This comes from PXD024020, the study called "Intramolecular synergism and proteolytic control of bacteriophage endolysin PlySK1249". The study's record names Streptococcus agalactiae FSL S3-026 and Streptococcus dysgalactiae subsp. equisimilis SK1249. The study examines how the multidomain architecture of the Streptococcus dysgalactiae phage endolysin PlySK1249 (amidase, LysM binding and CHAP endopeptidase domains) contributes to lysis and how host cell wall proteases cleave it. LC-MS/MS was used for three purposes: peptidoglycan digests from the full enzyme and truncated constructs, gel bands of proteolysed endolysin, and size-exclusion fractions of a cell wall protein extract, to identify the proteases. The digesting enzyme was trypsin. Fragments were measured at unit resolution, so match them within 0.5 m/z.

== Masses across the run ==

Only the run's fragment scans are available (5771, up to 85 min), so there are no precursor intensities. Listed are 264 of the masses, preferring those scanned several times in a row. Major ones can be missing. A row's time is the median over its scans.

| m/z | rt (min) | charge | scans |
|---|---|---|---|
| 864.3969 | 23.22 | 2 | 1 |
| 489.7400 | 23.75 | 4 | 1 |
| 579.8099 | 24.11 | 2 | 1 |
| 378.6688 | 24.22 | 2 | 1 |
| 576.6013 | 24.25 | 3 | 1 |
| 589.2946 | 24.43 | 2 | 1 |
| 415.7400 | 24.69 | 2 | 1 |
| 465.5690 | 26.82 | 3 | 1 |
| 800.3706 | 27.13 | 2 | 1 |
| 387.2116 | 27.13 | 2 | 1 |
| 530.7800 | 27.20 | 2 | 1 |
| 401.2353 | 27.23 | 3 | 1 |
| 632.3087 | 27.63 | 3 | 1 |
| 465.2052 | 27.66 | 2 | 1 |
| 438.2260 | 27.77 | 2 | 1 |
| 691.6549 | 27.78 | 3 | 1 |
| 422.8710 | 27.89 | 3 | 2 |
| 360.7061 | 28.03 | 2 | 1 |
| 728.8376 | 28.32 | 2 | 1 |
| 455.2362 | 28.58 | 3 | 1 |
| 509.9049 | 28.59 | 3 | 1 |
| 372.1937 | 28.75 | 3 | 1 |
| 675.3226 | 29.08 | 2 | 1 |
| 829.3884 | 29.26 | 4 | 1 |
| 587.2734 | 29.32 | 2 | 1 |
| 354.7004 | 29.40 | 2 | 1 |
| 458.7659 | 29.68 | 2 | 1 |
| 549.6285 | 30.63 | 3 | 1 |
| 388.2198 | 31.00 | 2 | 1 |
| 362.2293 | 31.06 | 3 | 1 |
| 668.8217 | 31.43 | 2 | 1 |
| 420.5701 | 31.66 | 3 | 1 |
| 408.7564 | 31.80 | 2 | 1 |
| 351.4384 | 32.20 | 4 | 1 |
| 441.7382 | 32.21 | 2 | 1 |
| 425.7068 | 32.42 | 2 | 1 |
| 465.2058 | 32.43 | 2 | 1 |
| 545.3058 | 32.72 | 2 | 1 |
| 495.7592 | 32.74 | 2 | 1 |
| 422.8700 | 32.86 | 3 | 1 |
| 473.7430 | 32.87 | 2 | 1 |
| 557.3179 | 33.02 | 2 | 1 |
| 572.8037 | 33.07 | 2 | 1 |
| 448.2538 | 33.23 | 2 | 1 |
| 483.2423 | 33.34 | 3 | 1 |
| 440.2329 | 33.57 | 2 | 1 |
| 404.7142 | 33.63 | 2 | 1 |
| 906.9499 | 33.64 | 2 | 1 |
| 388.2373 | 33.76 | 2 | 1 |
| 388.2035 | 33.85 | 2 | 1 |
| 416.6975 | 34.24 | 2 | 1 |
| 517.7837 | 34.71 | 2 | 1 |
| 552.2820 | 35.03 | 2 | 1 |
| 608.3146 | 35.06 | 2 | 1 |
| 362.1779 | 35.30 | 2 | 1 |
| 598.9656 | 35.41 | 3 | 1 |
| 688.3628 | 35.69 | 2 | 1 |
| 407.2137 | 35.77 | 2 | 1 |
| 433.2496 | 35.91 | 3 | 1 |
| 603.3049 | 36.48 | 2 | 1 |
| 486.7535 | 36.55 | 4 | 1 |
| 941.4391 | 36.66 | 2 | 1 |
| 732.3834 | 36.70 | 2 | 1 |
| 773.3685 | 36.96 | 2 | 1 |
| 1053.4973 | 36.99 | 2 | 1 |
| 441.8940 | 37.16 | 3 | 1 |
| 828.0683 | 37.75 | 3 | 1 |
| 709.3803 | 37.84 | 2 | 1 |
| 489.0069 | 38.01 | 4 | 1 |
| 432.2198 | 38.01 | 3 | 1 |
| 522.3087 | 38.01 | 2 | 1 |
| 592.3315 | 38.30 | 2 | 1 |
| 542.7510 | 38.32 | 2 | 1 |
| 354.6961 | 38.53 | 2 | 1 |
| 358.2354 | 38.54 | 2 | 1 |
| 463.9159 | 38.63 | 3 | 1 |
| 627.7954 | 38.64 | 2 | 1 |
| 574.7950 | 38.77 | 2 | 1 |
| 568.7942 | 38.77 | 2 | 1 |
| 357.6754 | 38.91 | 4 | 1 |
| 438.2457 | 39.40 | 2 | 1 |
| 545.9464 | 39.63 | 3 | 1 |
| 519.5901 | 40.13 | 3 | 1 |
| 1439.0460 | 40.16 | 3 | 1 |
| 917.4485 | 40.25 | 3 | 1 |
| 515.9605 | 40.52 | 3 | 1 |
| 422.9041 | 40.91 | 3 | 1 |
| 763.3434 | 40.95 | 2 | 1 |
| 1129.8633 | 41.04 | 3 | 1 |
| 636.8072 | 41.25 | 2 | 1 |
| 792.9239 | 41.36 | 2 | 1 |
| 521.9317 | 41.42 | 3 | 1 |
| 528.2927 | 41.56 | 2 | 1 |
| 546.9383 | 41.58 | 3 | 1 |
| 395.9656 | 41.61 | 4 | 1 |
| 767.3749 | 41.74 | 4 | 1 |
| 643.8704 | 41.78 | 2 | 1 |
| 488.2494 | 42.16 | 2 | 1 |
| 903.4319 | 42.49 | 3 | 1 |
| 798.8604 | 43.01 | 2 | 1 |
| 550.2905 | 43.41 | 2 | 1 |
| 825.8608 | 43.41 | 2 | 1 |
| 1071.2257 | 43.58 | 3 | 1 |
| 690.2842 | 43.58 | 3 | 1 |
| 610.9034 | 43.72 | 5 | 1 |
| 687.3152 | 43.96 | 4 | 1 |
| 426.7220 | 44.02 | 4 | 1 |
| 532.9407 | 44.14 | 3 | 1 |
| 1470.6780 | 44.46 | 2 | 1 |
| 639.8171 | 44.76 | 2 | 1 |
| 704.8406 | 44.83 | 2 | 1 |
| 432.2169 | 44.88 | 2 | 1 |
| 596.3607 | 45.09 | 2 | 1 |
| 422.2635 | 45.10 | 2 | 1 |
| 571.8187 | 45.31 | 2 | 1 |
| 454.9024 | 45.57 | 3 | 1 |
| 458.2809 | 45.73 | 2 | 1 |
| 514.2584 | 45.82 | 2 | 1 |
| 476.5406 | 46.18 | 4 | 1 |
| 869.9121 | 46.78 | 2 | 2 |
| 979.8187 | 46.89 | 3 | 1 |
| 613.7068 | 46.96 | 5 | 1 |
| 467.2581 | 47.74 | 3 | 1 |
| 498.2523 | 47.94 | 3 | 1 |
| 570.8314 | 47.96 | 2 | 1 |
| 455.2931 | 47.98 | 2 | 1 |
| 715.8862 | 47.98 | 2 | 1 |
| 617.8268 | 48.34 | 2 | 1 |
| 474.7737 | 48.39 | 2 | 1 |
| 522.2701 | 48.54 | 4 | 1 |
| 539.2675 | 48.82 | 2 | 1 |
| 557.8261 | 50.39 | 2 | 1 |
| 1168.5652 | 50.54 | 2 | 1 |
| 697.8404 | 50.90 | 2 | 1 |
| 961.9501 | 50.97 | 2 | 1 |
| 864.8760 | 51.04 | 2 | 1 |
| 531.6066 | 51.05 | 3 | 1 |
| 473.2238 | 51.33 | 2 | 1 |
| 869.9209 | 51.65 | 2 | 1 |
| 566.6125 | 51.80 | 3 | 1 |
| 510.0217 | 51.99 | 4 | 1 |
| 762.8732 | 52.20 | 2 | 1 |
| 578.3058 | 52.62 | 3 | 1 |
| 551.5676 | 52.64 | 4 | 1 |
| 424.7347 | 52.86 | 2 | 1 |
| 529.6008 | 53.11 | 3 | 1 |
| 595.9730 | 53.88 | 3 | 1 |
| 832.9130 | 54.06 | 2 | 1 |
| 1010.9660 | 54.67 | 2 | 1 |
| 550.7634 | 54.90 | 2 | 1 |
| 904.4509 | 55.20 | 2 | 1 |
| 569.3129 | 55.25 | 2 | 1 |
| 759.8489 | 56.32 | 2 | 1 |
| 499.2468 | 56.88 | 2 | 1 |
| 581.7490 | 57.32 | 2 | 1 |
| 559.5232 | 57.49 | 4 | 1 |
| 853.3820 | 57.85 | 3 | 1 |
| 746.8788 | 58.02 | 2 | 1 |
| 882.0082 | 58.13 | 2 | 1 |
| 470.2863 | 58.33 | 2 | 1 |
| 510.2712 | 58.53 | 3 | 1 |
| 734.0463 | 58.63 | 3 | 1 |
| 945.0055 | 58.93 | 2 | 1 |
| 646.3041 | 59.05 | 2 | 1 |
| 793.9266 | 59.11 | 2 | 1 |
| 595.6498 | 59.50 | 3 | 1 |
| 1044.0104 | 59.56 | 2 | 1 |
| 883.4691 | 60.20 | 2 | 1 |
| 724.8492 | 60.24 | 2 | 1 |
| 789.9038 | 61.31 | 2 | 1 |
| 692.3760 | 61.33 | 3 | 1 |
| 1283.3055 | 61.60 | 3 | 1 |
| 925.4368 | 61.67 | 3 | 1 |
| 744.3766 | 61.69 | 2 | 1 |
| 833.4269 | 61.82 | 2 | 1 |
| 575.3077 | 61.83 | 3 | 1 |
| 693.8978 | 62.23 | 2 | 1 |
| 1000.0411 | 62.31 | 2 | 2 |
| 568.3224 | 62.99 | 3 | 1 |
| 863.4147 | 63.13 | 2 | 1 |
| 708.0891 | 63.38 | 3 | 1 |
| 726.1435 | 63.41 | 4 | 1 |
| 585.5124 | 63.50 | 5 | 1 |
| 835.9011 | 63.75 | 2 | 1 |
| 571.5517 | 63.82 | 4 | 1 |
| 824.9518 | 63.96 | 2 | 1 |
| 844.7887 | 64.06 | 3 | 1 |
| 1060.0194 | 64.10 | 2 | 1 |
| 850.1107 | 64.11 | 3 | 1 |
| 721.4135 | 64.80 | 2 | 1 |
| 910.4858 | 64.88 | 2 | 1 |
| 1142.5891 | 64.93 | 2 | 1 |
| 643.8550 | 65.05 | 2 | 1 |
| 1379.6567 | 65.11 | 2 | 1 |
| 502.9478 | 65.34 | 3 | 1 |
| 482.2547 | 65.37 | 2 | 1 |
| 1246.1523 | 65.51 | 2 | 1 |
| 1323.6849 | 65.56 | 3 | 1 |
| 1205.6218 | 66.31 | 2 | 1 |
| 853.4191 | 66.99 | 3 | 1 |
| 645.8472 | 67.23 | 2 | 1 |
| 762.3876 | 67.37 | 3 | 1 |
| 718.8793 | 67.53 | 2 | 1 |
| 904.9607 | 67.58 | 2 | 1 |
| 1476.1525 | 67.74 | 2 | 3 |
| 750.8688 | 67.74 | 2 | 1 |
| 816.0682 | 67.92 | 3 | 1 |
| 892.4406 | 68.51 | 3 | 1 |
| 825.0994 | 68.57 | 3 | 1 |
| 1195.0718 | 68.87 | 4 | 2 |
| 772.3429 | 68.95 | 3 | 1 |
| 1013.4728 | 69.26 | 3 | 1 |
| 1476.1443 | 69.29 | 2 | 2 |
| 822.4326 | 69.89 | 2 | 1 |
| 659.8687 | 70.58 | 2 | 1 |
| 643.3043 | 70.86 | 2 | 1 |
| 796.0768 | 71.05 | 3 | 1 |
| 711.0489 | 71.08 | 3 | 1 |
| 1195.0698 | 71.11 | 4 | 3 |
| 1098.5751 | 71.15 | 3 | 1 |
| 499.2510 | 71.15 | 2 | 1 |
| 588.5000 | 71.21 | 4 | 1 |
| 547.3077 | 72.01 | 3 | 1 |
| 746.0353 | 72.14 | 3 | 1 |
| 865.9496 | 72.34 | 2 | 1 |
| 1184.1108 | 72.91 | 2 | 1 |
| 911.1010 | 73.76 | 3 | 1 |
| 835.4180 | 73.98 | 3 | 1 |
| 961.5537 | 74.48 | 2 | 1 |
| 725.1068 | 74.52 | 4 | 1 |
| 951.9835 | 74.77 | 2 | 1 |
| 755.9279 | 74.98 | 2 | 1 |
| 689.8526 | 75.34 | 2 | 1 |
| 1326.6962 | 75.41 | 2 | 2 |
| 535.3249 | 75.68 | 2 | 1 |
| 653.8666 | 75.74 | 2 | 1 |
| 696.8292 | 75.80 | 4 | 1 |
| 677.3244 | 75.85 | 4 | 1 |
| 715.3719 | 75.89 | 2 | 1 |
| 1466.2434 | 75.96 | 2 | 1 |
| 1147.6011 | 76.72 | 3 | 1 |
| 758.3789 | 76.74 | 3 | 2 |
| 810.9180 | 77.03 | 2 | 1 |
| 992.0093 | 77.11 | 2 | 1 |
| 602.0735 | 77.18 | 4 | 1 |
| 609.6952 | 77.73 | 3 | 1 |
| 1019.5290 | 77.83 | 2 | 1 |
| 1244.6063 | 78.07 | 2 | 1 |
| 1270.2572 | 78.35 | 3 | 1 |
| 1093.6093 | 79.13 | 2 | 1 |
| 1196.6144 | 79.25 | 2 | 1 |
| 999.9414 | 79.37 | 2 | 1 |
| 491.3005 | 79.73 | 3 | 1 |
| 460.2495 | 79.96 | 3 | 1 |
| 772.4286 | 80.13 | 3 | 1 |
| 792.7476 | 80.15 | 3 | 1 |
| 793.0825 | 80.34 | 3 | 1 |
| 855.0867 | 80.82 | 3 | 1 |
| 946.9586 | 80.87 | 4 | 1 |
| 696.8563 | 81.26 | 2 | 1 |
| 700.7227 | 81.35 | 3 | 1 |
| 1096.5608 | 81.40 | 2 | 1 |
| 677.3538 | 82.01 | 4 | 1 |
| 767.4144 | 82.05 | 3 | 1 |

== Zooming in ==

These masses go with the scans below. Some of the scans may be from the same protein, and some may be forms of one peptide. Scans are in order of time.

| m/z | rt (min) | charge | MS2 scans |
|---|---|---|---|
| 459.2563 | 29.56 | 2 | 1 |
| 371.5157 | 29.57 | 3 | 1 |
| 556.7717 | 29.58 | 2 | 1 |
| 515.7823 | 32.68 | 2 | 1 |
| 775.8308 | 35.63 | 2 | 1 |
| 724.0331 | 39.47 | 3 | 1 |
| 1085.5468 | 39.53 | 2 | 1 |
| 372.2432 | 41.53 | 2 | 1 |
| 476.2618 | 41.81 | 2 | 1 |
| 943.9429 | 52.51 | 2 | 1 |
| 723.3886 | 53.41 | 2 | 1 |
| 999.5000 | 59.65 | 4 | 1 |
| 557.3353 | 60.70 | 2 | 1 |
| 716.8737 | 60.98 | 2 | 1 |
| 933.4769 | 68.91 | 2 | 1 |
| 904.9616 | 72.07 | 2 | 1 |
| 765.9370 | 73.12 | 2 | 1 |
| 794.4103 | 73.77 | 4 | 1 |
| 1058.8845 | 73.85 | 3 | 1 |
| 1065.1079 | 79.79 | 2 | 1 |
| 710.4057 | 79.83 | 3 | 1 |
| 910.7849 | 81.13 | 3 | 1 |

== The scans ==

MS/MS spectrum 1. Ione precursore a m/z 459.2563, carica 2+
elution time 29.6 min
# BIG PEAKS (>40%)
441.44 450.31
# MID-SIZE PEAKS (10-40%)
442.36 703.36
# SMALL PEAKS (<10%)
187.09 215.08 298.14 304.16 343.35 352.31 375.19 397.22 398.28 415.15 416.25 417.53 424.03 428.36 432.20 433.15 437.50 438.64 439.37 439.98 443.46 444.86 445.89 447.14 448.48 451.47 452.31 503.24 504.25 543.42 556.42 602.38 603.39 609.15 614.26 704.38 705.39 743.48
Best candidate: LTTVQAER
Match probability: 99%
Lower-ranked matches: none in contention
Source protein: Putative pre-16S rRNA nuclease (gbs2044, P67492)
Fragment matches: 187.09 (a2); 215.08 (b2); 298.14 (b3-H2O); 304.16 (y2); 352.31 (y6++); 375.19 (y3); 397.22 (b4-H2O); 415.15 (b4); 416.25 (b4 M+1); 450.31 (p-H2O++); 503.24 (y4); 504.25 (y4 M+1); 543.42 (b5); 602.38 (y5); 603.39 (y5 M+1); 703.36 (y6); 704.38 (y6 M+1)

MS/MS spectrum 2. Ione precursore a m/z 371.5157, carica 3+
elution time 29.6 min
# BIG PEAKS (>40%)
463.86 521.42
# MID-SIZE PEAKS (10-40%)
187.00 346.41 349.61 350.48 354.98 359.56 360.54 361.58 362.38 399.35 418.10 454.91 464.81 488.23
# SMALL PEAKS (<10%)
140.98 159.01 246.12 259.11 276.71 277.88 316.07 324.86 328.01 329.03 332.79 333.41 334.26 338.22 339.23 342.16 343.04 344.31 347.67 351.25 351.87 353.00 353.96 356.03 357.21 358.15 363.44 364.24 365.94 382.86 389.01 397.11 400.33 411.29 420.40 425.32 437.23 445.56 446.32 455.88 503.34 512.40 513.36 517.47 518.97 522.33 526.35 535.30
Best candidate: ADEVHDSLAR
Match probability: 99%
Lower-ranked matches: none in contention
Source protein: Phosphate acetyltransferase (AX245_05950, A0A853P943)
Fragment matches: 187.00 (b2); 246.12 (y2); 316.07 (b3); 349.61 (y6++); 359.56 (y3); 360.54 (y3 M+1); 399.35 (y7++); 454.91 (y8-H2O++); 463.86 (y8++); 512.40 (y9-H2O++); 521.42 (y9++)

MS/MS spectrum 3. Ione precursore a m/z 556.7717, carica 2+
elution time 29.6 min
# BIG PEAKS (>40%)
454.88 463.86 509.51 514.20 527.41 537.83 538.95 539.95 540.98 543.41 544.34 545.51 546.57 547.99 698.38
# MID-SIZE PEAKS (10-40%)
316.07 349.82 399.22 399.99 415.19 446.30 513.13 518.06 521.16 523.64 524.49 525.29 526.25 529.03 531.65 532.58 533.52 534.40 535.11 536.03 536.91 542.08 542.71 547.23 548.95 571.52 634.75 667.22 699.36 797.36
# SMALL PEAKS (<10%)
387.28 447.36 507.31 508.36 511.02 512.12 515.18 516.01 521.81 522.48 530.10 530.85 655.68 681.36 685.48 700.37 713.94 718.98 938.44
Same neutral mass as scan 2, at another charge and at about the same time. Shared peaks include scan 2's b3, y6++, y7++ and y8++.
Best candidate: ADEVHDSLAR
Match probability: 99%
Lower-ranked matches: none in contention
Source protein: Phosphate acetyltransferase (AX245_05950, A0A853P943)
Fragment matches: 316.07 (b3); 349.82 (y6++); 387.28 (a4); 399.22 (y7++); 415.19 (b4); 446.30 (y4); 447.36 (y4 M+1); 463.86 (y8++); 547.99 (p-H2O++); 667.22 (b6); 681.36 (y6-NH3); 698.38 (y6); 699.36 (y6 M+1); 797.36 (y7); 938.44 (b9)

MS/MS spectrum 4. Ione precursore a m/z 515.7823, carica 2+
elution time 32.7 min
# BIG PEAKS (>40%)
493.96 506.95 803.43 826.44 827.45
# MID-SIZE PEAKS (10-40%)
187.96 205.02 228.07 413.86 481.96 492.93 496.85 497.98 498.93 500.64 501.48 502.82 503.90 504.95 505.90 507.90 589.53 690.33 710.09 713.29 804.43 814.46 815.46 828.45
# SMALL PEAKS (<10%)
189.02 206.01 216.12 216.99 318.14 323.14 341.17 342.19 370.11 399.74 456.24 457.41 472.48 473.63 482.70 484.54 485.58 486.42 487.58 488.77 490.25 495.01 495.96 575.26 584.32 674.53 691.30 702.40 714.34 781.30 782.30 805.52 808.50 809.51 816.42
Best candidate: none found

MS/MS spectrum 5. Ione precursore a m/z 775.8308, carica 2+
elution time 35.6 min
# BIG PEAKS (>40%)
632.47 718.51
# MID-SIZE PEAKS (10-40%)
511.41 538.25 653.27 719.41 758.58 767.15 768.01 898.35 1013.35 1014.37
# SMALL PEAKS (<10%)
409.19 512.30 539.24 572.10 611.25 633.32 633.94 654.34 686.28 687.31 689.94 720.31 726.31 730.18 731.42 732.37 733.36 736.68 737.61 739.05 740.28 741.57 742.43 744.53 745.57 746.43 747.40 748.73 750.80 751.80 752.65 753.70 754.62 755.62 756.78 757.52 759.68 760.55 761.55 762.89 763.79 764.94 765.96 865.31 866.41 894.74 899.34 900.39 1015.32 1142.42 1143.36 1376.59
Best candidate: DGDLERPDDEAYR
Match probability: 90%
Lower-ranked matches: none in contention
Source protein: DUF2815 domain-containing protein (C4618_02535, A0A7Z6WI67)
Fragment matches: 409.19 (y3); 511.41 (y8++); 538.25 (y4); 539.24 (y4 M+1); 632.47 (y10++); 653.27 (y5); 654.34 (y5 M+1); 686.28 (b6); 689.94 (y11++); 718.51 (y12++); 865.31 (y7); 898.35 (b8); 899.34 (b8 M+1); 1013.35 (b9); 1014.37 (b9 M+1); 1142.42 (b10); 1143.36 (b10 M+1); 1376.59 (b12)

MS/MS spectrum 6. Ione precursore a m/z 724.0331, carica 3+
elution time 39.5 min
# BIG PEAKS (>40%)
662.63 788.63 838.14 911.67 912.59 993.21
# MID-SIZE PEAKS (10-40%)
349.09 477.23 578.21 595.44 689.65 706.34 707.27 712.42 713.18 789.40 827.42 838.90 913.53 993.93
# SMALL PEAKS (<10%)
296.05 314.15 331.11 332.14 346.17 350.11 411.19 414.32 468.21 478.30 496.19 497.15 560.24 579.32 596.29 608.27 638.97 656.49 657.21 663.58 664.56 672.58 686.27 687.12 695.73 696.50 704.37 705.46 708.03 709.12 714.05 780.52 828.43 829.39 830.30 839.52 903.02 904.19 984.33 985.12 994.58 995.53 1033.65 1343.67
Best candidate: NAYFVNANSPHKPGVVDANR
Match probability: 90%
Lower-ranked matches: none in contention
Source protein: DUF2815 domain-containing protein (C4618_02535, A0A7Z6WI67)
Fragment matches: 331.11 (b3-H2O); 349.09 (b3); 350.11 (b3 M+1); 414.32 (y8++); 468.21 (a4); 496.19 (b4); 497.15 (b4 M+1); 578.21 (b5-NH3); 579.32 (b5-NH3 M+1); 595.44 (y11++ or b5); 638.97 (y12++); 662.63 (y18+++); 672.58 (b12++); 686.27 (y19+++); 780.52 (b7); 788.63 (y15++); 827.42 (y8); 828.43 (y8 M+1); 838.14 (y16++); 911.67 (y17++); 993.21 (y18++); 1343.67 (b12)

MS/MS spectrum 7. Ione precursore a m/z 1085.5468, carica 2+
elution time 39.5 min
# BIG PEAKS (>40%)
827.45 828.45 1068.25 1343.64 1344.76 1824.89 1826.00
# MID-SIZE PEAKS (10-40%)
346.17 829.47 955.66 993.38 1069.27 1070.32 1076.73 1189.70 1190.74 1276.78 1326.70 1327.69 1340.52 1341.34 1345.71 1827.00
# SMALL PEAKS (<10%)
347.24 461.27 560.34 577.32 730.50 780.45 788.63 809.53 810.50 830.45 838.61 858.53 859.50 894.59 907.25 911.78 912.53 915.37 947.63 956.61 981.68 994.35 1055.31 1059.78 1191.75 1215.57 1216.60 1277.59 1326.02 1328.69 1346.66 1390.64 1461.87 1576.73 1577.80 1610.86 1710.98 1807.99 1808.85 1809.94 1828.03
Same neutral mass as scan 6, in a different charge state and at about the same time. The peaks in common include that scan's b7, b12, y8, y15++, y17++ and y18++.
Best candidate: NAYFVNANSPHKPGVVDANR
Match probability: 99%
Lower-ranked matches: none in contention
Source protein: DUF2815 domain-containing protein (C4618_02535, A0A7Z6WI67)
Fragment matches: 577.32 (b5-H2O); 730.50 (y7); 780.45 (b7); 788.63 (y15++); 809.53 (y8-H2O); 810.50 (y8-NH3); 827.45 (y8); 828.45 (y8 M+1); 894.59 (b8); 911.78 (y17++); 955.66 (y9); 956.61 (y9 M+1); 993.38 (y18++); 1076.73 (p-H2O++); 1189.70 (y11); 1190.74 (y11 M+1); 1215.57 (b11); 1216.60 (b11 M+1); 1276.78 (y12); 1277.59 (y12 M+1); 1326.70 (b12-NH3); 1327.69 (b12-NH3 M+1); 1343.64 (b12); 1344.76 (b12 M+1); 1390.64 (y13); 1461.87 (y14)

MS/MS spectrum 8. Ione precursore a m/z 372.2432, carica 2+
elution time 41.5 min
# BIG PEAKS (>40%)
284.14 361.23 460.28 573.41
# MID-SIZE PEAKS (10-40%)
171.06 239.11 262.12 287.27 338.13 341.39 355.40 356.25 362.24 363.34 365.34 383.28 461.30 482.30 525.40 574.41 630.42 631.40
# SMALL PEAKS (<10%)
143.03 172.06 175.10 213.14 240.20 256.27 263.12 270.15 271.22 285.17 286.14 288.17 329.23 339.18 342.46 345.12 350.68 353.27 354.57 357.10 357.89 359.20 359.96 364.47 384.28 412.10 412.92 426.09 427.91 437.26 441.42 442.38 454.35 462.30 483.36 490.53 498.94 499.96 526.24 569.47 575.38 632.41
Best candidate: IGIVVSR
Match probability: 99%
Lower-ranked matches: none in contention
Source protein: 6,7-dimethyl-8-ribityllumazine synthase (ribH, Q8E657)
Fragment matches: 143.03 (a2); 171.06 (b2); 175.10 (y1); 256.27 (a3); 262.12 (y2); 284.14 (b3); 287.27 (y5++); 361.23 (y3); 362.24 (y3 M+1); 365.34 (b4-H2O); 383.28 (b4); 384.28 (b4 M+1); 454.35 (a5); 460.28 (y4); 461.30 (y4 M+1); 482.30 (b5); 483.36 (b5 M+1); 569.47 (b6); 573.41 (y5); 574.41 (y5 M+1); 630.42 (y6); 631.40 (y6 M+1)

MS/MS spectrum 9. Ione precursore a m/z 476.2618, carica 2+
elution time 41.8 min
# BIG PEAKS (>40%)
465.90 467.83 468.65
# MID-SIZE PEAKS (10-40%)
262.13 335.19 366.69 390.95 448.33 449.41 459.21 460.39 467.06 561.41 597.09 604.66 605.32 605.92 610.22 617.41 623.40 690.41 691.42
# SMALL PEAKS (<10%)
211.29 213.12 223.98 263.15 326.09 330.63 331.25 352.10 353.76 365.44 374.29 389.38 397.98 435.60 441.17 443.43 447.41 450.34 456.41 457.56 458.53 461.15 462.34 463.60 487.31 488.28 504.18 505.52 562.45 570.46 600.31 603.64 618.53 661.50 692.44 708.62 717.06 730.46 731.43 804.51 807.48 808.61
Best candidate: FNELITSK
Match probability: 99%
Lower-ranked matches: none in contention
Source protein: 6,7-dimethyl-8-ribityllumazine synthase (ribH, Q8E657)
Fragment matches: 262.13 (b2); 335.19 (y3); 448.33 (y4); 487.31 (b4-NH3); 504.18 (b4); 561.41 (y5); 562.45 (y5 M+1); 600.31 (b5-NH3); 617.41 (b5); 618.53 (b5 M+1); 690.41 (y6); 691.42 (y6 M+1); 804.51 (y7)

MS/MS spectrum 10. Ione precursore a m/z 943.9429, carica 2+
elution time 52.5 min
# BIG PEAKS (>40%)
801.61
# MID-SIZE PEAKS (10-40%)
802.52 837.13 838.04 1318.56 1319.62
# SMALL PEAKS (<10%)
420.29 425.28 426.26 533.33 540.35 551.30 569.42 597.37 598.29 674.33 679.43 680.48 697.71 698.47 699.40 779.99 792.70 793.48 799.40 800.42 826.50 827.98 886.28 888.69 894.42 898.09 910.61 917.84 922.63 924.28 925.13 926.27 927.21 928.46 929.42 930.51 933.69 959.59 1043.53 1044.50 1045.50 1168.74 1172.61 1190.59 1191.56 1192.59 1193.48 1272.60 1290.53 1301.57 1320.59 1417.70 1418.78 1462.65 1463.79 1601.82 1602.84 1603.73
Best candidate: LTAPSVQFDETTGDYSR
Match probability: 99%
Lower-ranked matches: none in contention
Source protein: Large ribosomal subunit protein bL32 (rpmF, P66214)
Fragment matches: 425.28 (y3); 426.26 (y3 M+1); 540.35 (y4); 551.30 (b6-H2O); 569.42 (b6); 597.37 (y5); 598.29 (y5 M+1); 698.47 (y6); 699.40 (y6 M+1); 799.40 (y7); 800.42 (y7 M+1); 801.61 (y14++); 826.50 (b8-H2O); 827.98 (y15-H2O++); 837.13 (y15++); 928.46 (y8); 929.42 (y8 M+1); 959.59 (b9); 1043.53 (y9); 1044.50 (y9 M+1); 1190.59 (y10); 1191.56 (y10 M+1); 1301.57 (y11-NH3); 1318.56 (y11); 1319.62 (y11 M+1); 1417.70 (y12); 1418.78 (y12 M+1); 1462.65 (b14); 1463.79 (b14 M+1); 1601.82 (y14); 1602.84 (y14 M+1)

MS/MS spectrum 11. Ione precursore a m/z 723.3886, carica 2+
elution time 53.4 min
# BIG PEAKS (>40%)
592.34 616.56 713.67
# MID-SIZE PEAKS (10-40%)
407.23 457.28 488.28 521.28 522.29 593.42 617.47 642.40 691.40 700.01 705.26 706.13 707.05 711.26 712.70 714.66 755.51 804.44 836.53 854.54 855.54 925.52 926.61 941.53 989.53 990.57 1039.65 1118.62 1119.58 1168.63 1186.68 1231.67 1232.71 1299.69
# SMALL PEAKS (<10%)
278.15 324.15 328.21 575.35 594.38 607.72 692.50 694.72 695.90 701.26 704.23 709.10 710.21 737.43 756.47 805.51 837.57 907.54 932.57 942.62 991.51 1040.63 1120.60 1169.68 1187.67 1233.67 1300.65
Best candidate: TIIEGQLVANEMK
Match probability: 99%
Lower-ranked matches: none in contention
Source protein: 6,7-dimethyl-8-ribityllumazine synthase (ribH, Q8E657)
Fragment matches: 278.15 (y2); 328.21 (b3); 407.23 (y3); 457.28 (b4); 521.28 (y4); 522.29 (y4 M+1); 575.35 (y5-NH3); 592.34 (y5); 593.42 (y5 M+1); 616.56 (y11++); 642.40 (b6); 691.40 (y6); 692.50 (y6 M+1); 737.43 (b7-H2O); 755.51 (b7); 756.47 (b7 M+1); 804.44 (y7); 805.51 (y7 M+1); 836.53 (b8-H2O); 854.54 (b8); 855.54 (b8 M+1); 907.54 (b9-H2O); 925.52 (b9); 926.61 (b9 M+1); 932.57 (y8); 989.53 (y9); 990.57 (y9 M+1); 1039.65 (b10); 1040.63 (b10 M+1); 1118.62 (y10); 1119.58 (y10 M+1); 1168.63 (b11); 1169.68 (b11 M+1); 1231.67 (y11); 1232.71 (y11 M+1); 1299.69 (b12); 1300.65 (b12 M+1)

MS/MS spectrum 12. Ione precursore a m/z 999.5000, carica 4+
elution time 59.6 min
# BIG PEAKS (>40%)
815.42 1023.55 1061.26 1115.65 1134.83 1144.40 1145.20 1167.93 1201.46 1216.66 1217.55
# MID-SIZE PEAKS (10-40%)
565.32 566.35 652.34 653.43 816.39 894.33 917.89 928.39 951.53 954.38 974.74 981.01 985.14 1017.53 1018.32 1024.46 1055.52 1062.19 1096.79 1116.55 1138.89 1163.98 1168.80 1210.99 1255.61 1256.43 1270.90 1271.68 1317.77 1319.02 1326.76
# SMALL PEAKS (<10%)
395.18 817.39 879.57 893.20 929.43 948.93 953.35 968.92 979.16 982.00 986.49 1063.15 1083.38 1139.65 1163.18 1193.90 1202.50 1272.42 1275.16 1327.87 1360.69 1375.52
Best candidate: NAYFVNANSPHKPGVVDANRQEIIDTSELYSGIYGR
Match probability: 90%
Lower-ranked matches: none in contention
Source protein: DUF2815 domain-containing protein (C4618_02535, A0A7Z6WI67)
Fragment matches: 395.18 (y3); 565.32 (y5); 566.35 (y5 M+1); 652.34 (y6); 653.43 (y6 M+1); 815.42 (y7); 816.39 (y7 M+1); 894.33 (b8); 928.39 (y8); 929.43 (y8 M+1); 953.35 (a9); 1144.40 (y10); 1216.66 (y33+++); 1270.90 (y34+++); 1326.76 (y24++); 1360.69 (y12); 1375.52 (b25++)

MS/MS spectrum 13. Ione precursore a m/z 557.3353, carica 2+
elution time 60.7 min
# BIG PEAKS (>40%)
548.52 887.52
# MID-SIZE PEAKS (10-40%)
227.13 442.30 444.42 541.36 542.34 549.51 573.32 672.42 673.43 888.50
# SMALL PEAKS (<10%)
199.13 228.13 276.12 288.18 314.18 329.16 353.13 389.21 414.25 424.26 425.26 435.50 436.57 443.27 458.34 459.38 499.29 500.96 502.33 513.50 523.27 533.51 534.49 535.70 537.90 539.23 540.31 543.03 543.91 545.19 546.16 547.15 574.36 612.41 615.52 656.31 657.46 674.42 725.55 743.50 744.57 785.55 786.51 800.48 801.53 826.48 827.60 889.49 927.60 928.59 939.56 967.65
Best candidate: LLSGAVDGLLR
Match probability: 99%
Lower-ranked matches: none in contention
Source protein: 6,7-dimethyl-8-ribityllumazine synthase (ribH, Q8E657)
Fragment matches: 199.13 (a2); 227.13 (b2); 288.18 (y2); 314.18 (b3); 414.25 (a5); 424.26 (b5-H2O); 442.30 (b5); 443.27 (b5 M+1); 444.42 (y9++); 458.34 (y4); 459.38 (y4 M+1); 500.96 (y10++); 523.27 (b6-H2O); 541.36 (b6); 548.52 (p-H2O++); 573.32 (y5); 574.36 (y5 M+1); 656.31 (b7); 657.46 (b7 M+1); 672.42 (y6); 673.43 (y6 M+1); 725.55 (y7-H2O); 743.50 (y7); 744.57 (y7 M+1); 800.48 (y8); 801.53 (y8 M+1); 826.48 (b9); 827.60 (b9 M+1); 887.52 (y9); 888.50 (y9 M+1); 939.56 (b10)

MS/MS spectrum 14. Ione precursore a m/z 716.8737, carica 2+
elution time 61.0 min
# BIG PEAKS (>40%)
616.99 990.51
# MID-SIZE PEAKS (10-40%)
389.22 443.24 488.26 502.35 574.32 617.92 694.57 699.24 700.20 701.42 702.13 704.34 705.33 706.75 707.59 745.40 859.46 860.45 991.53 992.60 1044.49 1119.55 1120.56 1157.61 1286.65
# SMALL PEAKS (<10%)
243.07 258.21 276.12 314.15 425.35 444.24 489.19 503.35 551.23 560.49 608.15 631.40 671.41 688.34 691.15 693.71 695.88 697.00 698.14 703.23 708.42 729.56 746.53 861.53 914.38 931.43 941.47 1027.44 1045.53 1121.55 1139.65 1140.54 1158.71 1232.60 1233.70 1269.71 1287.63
Best candidate: no confident match

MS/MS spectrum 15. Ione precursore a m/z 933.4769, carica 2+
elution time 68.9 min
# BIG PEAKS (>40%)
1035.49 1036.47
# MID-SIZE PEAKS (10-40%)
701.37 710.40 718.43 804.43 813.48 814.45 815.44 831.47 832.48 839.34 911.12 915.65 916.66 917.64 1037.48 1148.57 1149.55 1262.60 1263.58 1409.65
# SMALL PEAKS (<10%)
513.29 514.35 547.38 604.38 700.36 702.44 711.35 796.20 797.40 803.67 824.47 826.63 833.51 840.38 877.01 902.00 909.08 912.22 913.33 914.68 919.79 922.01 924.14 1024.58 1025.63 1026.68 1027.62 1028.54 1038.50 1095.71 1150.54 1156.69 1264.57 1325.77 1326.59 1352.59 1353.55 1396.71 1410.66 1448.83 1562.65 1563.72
Best candidate: ITELFNLPVEYQDER
Match probability: 90%
Lower-ranked matches: none in contention
Source protein: Putative pre-16S rRNA nuclease (gbs2044, P67492)
Fragment matches: 547.38 (y4); 604.38 (b5); 700.36 (b6-H2O); 701.37 (b6-NH3); 702.44 (b6-NH3 M+1); 710.40 (y5); 711.35 (y5 M+1); 718.43 (b6); 813.48 (b7-H2O); 814.45 (b7-NH3); 815.44 (b7-NH3 M+1); 826.63 (y13++); 831.47 (b7); 832.48 (b7 M+1); 839.34 (y6); 840.38 (y6 M+1); 877.01 (y14++); 1027.62 (b9); 1035.49 (y8); 1036.47 (y8 M+1); 1148.57 (y9); 1149.55 (y9 M+1); 1156.69 (b10); 1262.60 (y10); 1263.58 (y10 M+1); 1409.65 (y11); 1410.66 (y11 M+1); 1562.65 (b13); 1563.72 (b13 M+1)

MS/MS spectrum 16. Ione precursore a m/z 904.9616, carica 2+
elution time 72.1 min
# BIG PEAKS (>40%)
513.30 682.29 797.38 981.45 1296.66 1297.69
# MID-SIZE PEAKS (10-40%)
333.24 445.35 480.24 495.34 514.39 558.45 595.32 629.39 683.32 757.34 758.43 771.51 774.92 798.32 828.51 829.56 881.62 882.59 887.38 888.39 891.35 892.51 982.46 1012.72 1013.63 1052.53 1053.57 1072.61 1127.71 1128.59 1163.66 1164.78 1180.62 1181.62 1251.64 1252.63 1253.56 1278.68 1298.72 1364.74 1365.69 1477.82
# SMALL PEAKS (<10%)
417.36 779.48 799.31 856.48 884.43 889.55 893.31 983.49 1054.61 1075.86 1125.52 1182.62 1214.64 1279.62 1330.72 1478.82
Best candidate: unassigned

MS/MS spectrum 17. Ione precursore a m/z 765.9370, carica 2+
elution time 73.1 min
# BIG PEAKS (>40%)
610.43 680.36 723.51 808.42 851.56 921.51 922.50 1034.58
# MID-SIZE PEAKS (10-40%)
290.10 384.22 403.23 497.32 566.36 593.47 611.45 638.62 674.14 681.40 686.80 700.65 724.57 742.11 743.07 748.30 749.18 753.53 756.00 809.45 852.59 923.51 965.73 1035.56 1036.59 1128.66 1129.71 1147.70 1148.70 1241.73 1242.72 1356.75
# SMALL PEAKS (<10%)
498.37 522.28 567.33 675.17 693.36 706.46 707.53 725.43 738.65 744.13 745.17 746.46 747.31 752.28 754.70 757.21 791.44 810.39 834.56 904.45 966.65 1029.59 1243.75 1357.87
Best candidate: LAAQLILQNYLDR
Match probability: 99%
Lower-ranked matches: none in contention
Source protein: Putative pre-16S rRNA nuclease (gbs2044, P67492)
Fragment matches: 290.10 (y2); 384.22 (b4); 403.23 (y3); 497.32 (b5); 498.37 (b5 M+1); 566.36 (y4); 567.33 (y4 M+1); 593.47 (b6-NH3); 610.43 (b6); 611.45 (b6 M+1); 638.62 (y10++); 674.14 (y11++); 680.36 (y5); 681.40 (y5 M+1); 706.46 (b7-NH3); 723.51 (b7); 724.57 (b7 M+1); 808.42 (y6); 809.45 (y6 M+1); 834.56 (b8-NH3); 851.56 (b8); 852.59 (b8 M+1); 904.45 (y7-NH3); 921.51 (y7); 922.50 (y7 M+1); 965.73 (b9); 966.65 (b9 M+1); 1034.58 (y8); 1035.56 (y8 M+1); 1128.66 (b10); 1147.70 (y9); 1148.70 (y9 M+1); 1241.73 (b11); 1242.72 (b11 M+1); 1356.75 (b12); 1357.87 (b12 M+1)

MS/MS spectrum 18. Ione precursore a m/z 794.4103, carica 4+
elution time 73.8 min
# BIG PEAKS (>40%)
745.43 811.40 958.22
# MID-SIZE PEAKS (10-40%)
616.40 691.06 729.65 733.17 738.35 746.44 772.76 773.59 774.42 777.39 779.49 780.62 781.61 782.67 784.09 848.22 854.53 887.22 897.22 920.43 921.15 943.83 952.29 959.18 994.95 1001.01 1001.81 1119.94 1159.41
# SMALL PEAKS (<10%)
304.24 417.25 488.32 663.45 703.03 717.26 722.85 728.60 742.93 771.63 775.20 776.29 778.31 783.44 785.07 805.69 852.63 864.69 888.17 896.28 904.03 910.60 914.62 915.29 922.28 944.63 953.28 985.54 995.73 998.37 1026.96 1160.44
Best candidate: GIGHLNSQSDIPHIFGVLTTDNIEQAIER
Match probability: 99%
Lower-ranked matches: none in contention
Source protein: 6,7-dimethyl-8-ribityllumazine synthase (ribH, Q8E657)
Fragment matches: 304.24 (y2); 417.25 (y3); 488.32 (y4); 616.40 (y5); 722.85 (y19+++); 745.43 (y6); 746.44 (y6 M+1); 887.22 (b17++); 920.43 (b26+++); 943.83 (b18++); 958.22 (b27+++); 1001.01 (b28+++); 1026.96 (y18++); 1159.41 (b22++)

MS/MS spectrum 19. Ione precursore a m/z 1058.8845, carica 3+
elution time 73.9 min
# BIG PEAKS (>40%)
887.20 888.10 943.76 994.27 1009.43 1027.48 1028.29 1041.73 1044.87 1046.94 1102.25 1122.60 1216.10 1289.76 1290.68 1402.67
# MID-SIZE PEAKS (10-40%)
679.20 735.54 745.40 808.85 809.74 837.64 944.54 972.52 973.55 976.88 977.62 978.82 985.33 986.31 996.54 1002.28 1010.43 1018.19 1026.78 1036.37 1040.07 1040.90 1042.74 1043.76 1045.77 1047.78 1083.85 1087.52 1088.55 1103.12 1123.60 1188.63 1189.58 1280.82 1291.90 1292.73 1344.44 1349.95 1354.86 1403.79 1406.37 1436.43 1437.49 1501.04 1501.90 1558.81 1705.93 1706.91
Same neutral mass as scan 18, at another charge and at about the same time. Shared peaks include that scan's b17++, b18++ and y6.
Best candidate: GIGHLNSQSDIPHIFGVLTTDNIEQAIER
Match probability: 99%
Lower-ranked matches: none in contention
Source protein: 6,7-dimethyl-8-ribityllumazine synthase (ribH, Q8E657)
Fragment matches: 735.54 (b14++); 745.40 (y6); 808.85 (b15++); 837.64 (b16++); 887.20 (b17++); 943.76 (b18++); 972.52 (y8); 973.55 (y8 M+1); 978.82 (y17++); 994.27 (b19++); 1002.28 (y27+++); 1009.43 (b10); 1010.43 (b10 M+1); 1018.19 (y18-H2O++); 1027.48 (y18++); 1040.07 (y28+++); 1044.87 (b20++); 1083.85 (y19++); 1087.52 (y9); 1088.55 (y9 M+1); 1102.25 (b21++); 1122.60 (b11); 1123.60 (b11 M+1); 1188.63 (y10); 1189.58 (y10 M+1); 1216.10 (b23++); 1289.76 (y11); 1290.68 (y11 M+1); 1344.44 (b25++); 1402.67 (y12); 1403.79 (y12 M+1); 1436.43 (b27++); 1501.04 (b28++); 1558.81 (y14); 1705.93 (y15); 1706.91 (y15 M+1)

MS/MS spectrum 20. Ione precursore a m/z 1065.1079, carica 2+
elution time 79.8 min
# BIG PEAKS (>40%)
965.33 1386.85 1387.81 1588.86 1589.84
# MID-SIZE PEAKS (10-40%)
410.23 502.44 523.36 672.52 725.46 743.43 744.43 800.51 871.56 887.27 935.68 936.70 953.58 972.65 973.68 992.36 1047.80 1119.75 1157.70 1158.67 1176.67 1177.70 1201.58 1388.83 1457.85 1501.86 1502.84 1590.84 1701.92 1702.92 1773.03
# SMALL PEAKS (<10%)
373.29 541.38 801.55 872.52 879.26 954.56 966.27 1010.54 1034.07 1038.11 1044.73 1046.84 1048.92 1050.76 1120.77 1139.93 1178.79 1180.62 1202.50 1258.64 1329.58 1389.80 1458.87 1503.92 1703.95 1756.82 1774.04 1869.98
Best candidate: TVGVAISDPLGFTAQGLEIIK
Match probability: 90%
Lower-ranked matches: none in contention
Source protein: Putative pre-16S rRNA nuclease (gbs2044, P67492)
Fragment matches: 373.29 (y3); 410.23 (b5-H2O); 502.44 (y4); 523.36 (b6-H2O); 541.38 (b6); 672.52 (y6); 725.46 (b8-H2O); 743.43 (b8); 744.43 (b8 M+1); 800.51 (y7); 801.55 (y7 M+1); 871.56 (y8); 872.52 (y8 M+1); 887.27 (y17++); 953.58 (b10); 954.56 (b10 M+1); 965.33 (y19++); 972.65 (y9); 973.68 (y9 M+1); 1010.54 (b11); 1119.75 (y10); 1120.77 (y10 M+1); 1157.70 (b12); 1176.67 (y11); 1177.70 (y11 M+1); 1258.64 (b13); 1386.85 (y13); 1387.81 (y13 M+1); 1457.85 (b15); 1458.87 (b15 M+1); 1501.86 (y14); 1502.84 (y14 M+1); 1588.86 (y15); 1589.84 (y15 M+1); 1701.92 (y16); 1702.92 (y16 M+1); 1756.82 (b18); 1773.03 (y17); 1774.04 (y17 M+1); 1869.98 (b19)

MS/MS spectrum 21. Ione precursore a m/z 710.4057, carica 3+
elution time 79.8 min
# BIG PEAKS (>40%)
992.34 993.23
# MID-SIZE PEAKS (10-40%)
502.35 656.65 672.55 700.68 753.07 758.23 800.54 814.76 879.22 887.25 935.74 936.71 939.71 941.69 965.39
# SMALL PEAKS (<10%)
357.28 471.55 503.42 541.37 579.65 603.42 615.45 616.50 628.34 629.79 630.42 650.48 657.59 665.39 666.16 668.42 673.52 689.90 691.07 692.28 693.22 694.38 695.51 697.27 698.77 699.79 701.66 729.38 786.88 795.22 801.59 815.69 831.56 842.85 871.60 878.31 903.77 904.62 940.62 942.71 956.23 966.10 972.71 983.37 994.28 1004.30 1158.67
The same neutral mass as scan 20, in a different charge state and at about the same time. Shared peaks include scan 20's b6, y4, y6, y7, y8, y9, y17++ and y19++.
Best candidate: TVGVAISDPLGFTAQGLEIIK
Match probability: 90%
Lower-ranked matches: none in contention
Source protein: Putative pre-16S rRNA nuclease (gbs2044, P67492)
Fragment matches: 357.28 (b4); 502.35 (y4); 503.42 (y4 M+1); 541.37 (b6); 615.45 (y5); 628.34 (b7); 629.79 (b13++); 656.65 (b14-H2O++); 665.39 (b14++); 672.55 (y6); 673.52 (y6 M+1); 694.38 (y13++); 729.38 (b15++); 758.23 (b16++); 795.22 (y15++); 800.54 (y7); 801.59 (y7 M+1); 814.76 (b17++); 871.60 (y8); 879.22 (b18++); 887.25 (y17++); 935.74 (b19++); 956.23 (y19-H2O++); 965.39 (y19++); 972.71 (y9); 992.34 (b20++)

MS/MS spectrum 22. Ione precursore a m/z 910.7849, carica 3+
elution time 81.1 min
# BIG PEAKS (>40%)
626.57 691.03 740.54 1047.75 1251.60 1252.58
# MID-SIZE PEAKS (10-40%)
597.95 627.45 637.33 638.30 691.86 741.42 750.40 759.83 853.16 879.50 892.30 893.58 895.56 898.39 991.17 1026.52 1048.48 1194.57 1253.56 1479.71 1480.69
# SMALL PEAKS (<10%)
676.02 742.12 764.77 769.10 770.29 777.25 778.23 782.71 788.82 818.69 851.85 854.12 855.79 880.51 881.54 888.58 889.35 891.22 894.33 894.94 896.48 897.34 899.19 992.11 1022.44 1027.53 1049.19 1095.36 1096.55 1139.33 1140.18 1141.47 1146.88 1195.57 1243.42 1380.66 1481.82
Best candidate: HGVSEEDIDIVWVPGAFEIPYMAR
Match probability: 90%
Lower-ranked matches: none in contention
Source protein: 6,7-dimethyl-8-ribityllumazine synthase (ribH, Q8E657)
Fragment matches: 597.95 (b11++); 626.57 (y11++); 637.33 (y5); 638.30 (y5 M+1); 676.02 (y12++); 691.03 (b12++); 740.54 (b13++); 750.40 (y6); 769.10 (y13++); 788.82 (b14++); 853.16 (b16++); 879.50 (y7); 880.51 (y7 M+1); 991.17 (b18++); 1026.52 (y8); 1027.53 (y8 M+1); 1047.75 (b19++); 1095.36 (b10); 1194.57 (b11); 1195.57 (b11 M+1); 1243.42 (b22++); 1251.60 (y11); 1252.58 (y11 M+1); 1380.66 (b12); 1479.71 (b13); 1480.69 (b13 M+1)

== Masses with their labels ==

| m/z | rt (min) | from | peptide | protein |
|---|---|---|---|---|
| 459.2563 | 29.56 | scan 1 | LTTVQAER | gbs2044 |
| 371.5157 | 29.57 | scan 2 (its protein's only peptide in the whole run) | ADEVHDSLAR | Phosphate acetyltransferase (A0A853P943) (rests on one peptide) |
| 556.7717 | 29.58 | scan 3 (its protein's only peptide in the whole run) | ADEVHDSLAR | Phosphate acetyltransferase (A0A853P943) (rests on one peptide) |
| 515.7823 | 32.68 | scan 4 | unknown | - |
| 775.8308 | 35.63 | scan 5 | DGDLERPDDEAYR | DUF2815 domain-containing protein (A0A7Z6WI67) |
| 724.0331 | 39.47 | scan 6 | NAYFVNANSPHKPGVVDANR | DUF2815 domain-containing protein (A0A7Z6WI67) |
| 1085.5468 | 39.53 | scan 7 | NAYFVNANSPHKPGVVDANR | DUF2815 domain-containing protein (A0A7Z6WI67) |
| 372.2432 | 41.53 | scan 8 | IGIVVSR | ribH |
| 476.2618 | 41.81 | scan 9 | FNELITSK | ribH |
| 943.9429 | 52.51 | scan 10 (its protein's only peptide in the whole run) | LTAPSVQFDETTGDYSR | rpmF (rests on one peptide) |
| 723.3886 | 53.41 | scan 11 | TIIEGQLVANEMK | ribH |
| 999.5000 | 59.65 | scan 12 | NAYFVNANSPHKPGVVDANRQEIIDTSELYSGIYGR | DUF2815 domain-containing protein (A0A7Z6WI67) |
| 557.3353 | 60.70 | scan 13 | LLSGAVDGLLR | ribH |
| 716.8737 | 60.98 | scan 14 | unknown | - |
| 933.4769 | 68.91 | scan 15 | ITELFNLPVEYQDER | gbs2044 |
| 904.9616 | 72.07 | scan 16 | unknown | - |
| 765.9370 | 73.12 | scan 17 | LAAQLILQNYLDR | gbs2044 |
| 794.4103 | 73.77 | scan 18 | GIGHLNSQSDIPHIFGVLTTDNIEQAIER | ribH |
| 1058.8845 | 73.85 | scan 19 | GIGHLNSQSDIPHIFGVLTTDNIEQAIER | ribH |
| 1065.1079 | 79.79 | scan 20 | TVGVAISDPLGFTAQGLEIIK | gbs2044 |
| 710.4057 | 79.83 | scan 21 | TVGVAISDPLGFTAQGLEIIK | gbs2044 |
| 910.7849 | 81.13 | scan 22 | HGVSEEDIDIVWVPGAFEIPYMAR | ribH |

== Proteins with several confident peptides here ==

- Scans 1, 15, 17, 20 and 21: 4 peptides of Putative pre-16S rRNA nuclease (gbs2044, P67492). These scans cover residues 12-32, 83-105 and 125-137 of its 139 residues.
- Scans 5, 6, 7 and 12: 3 peptides of DUF2815 domain-containing protein (C4618_02535, A0A7Z6WI67). These scans cover residues 87-135 of its 187 residues.
- Scans 8, 9, 11, 13, 18, 19 and 22: 6 peptides of 6,7-dimethyl-8-ribityllumazine synthase (ribH, Q8E657). These scans cover residues 2-64 and 99-127 of its 156 residues.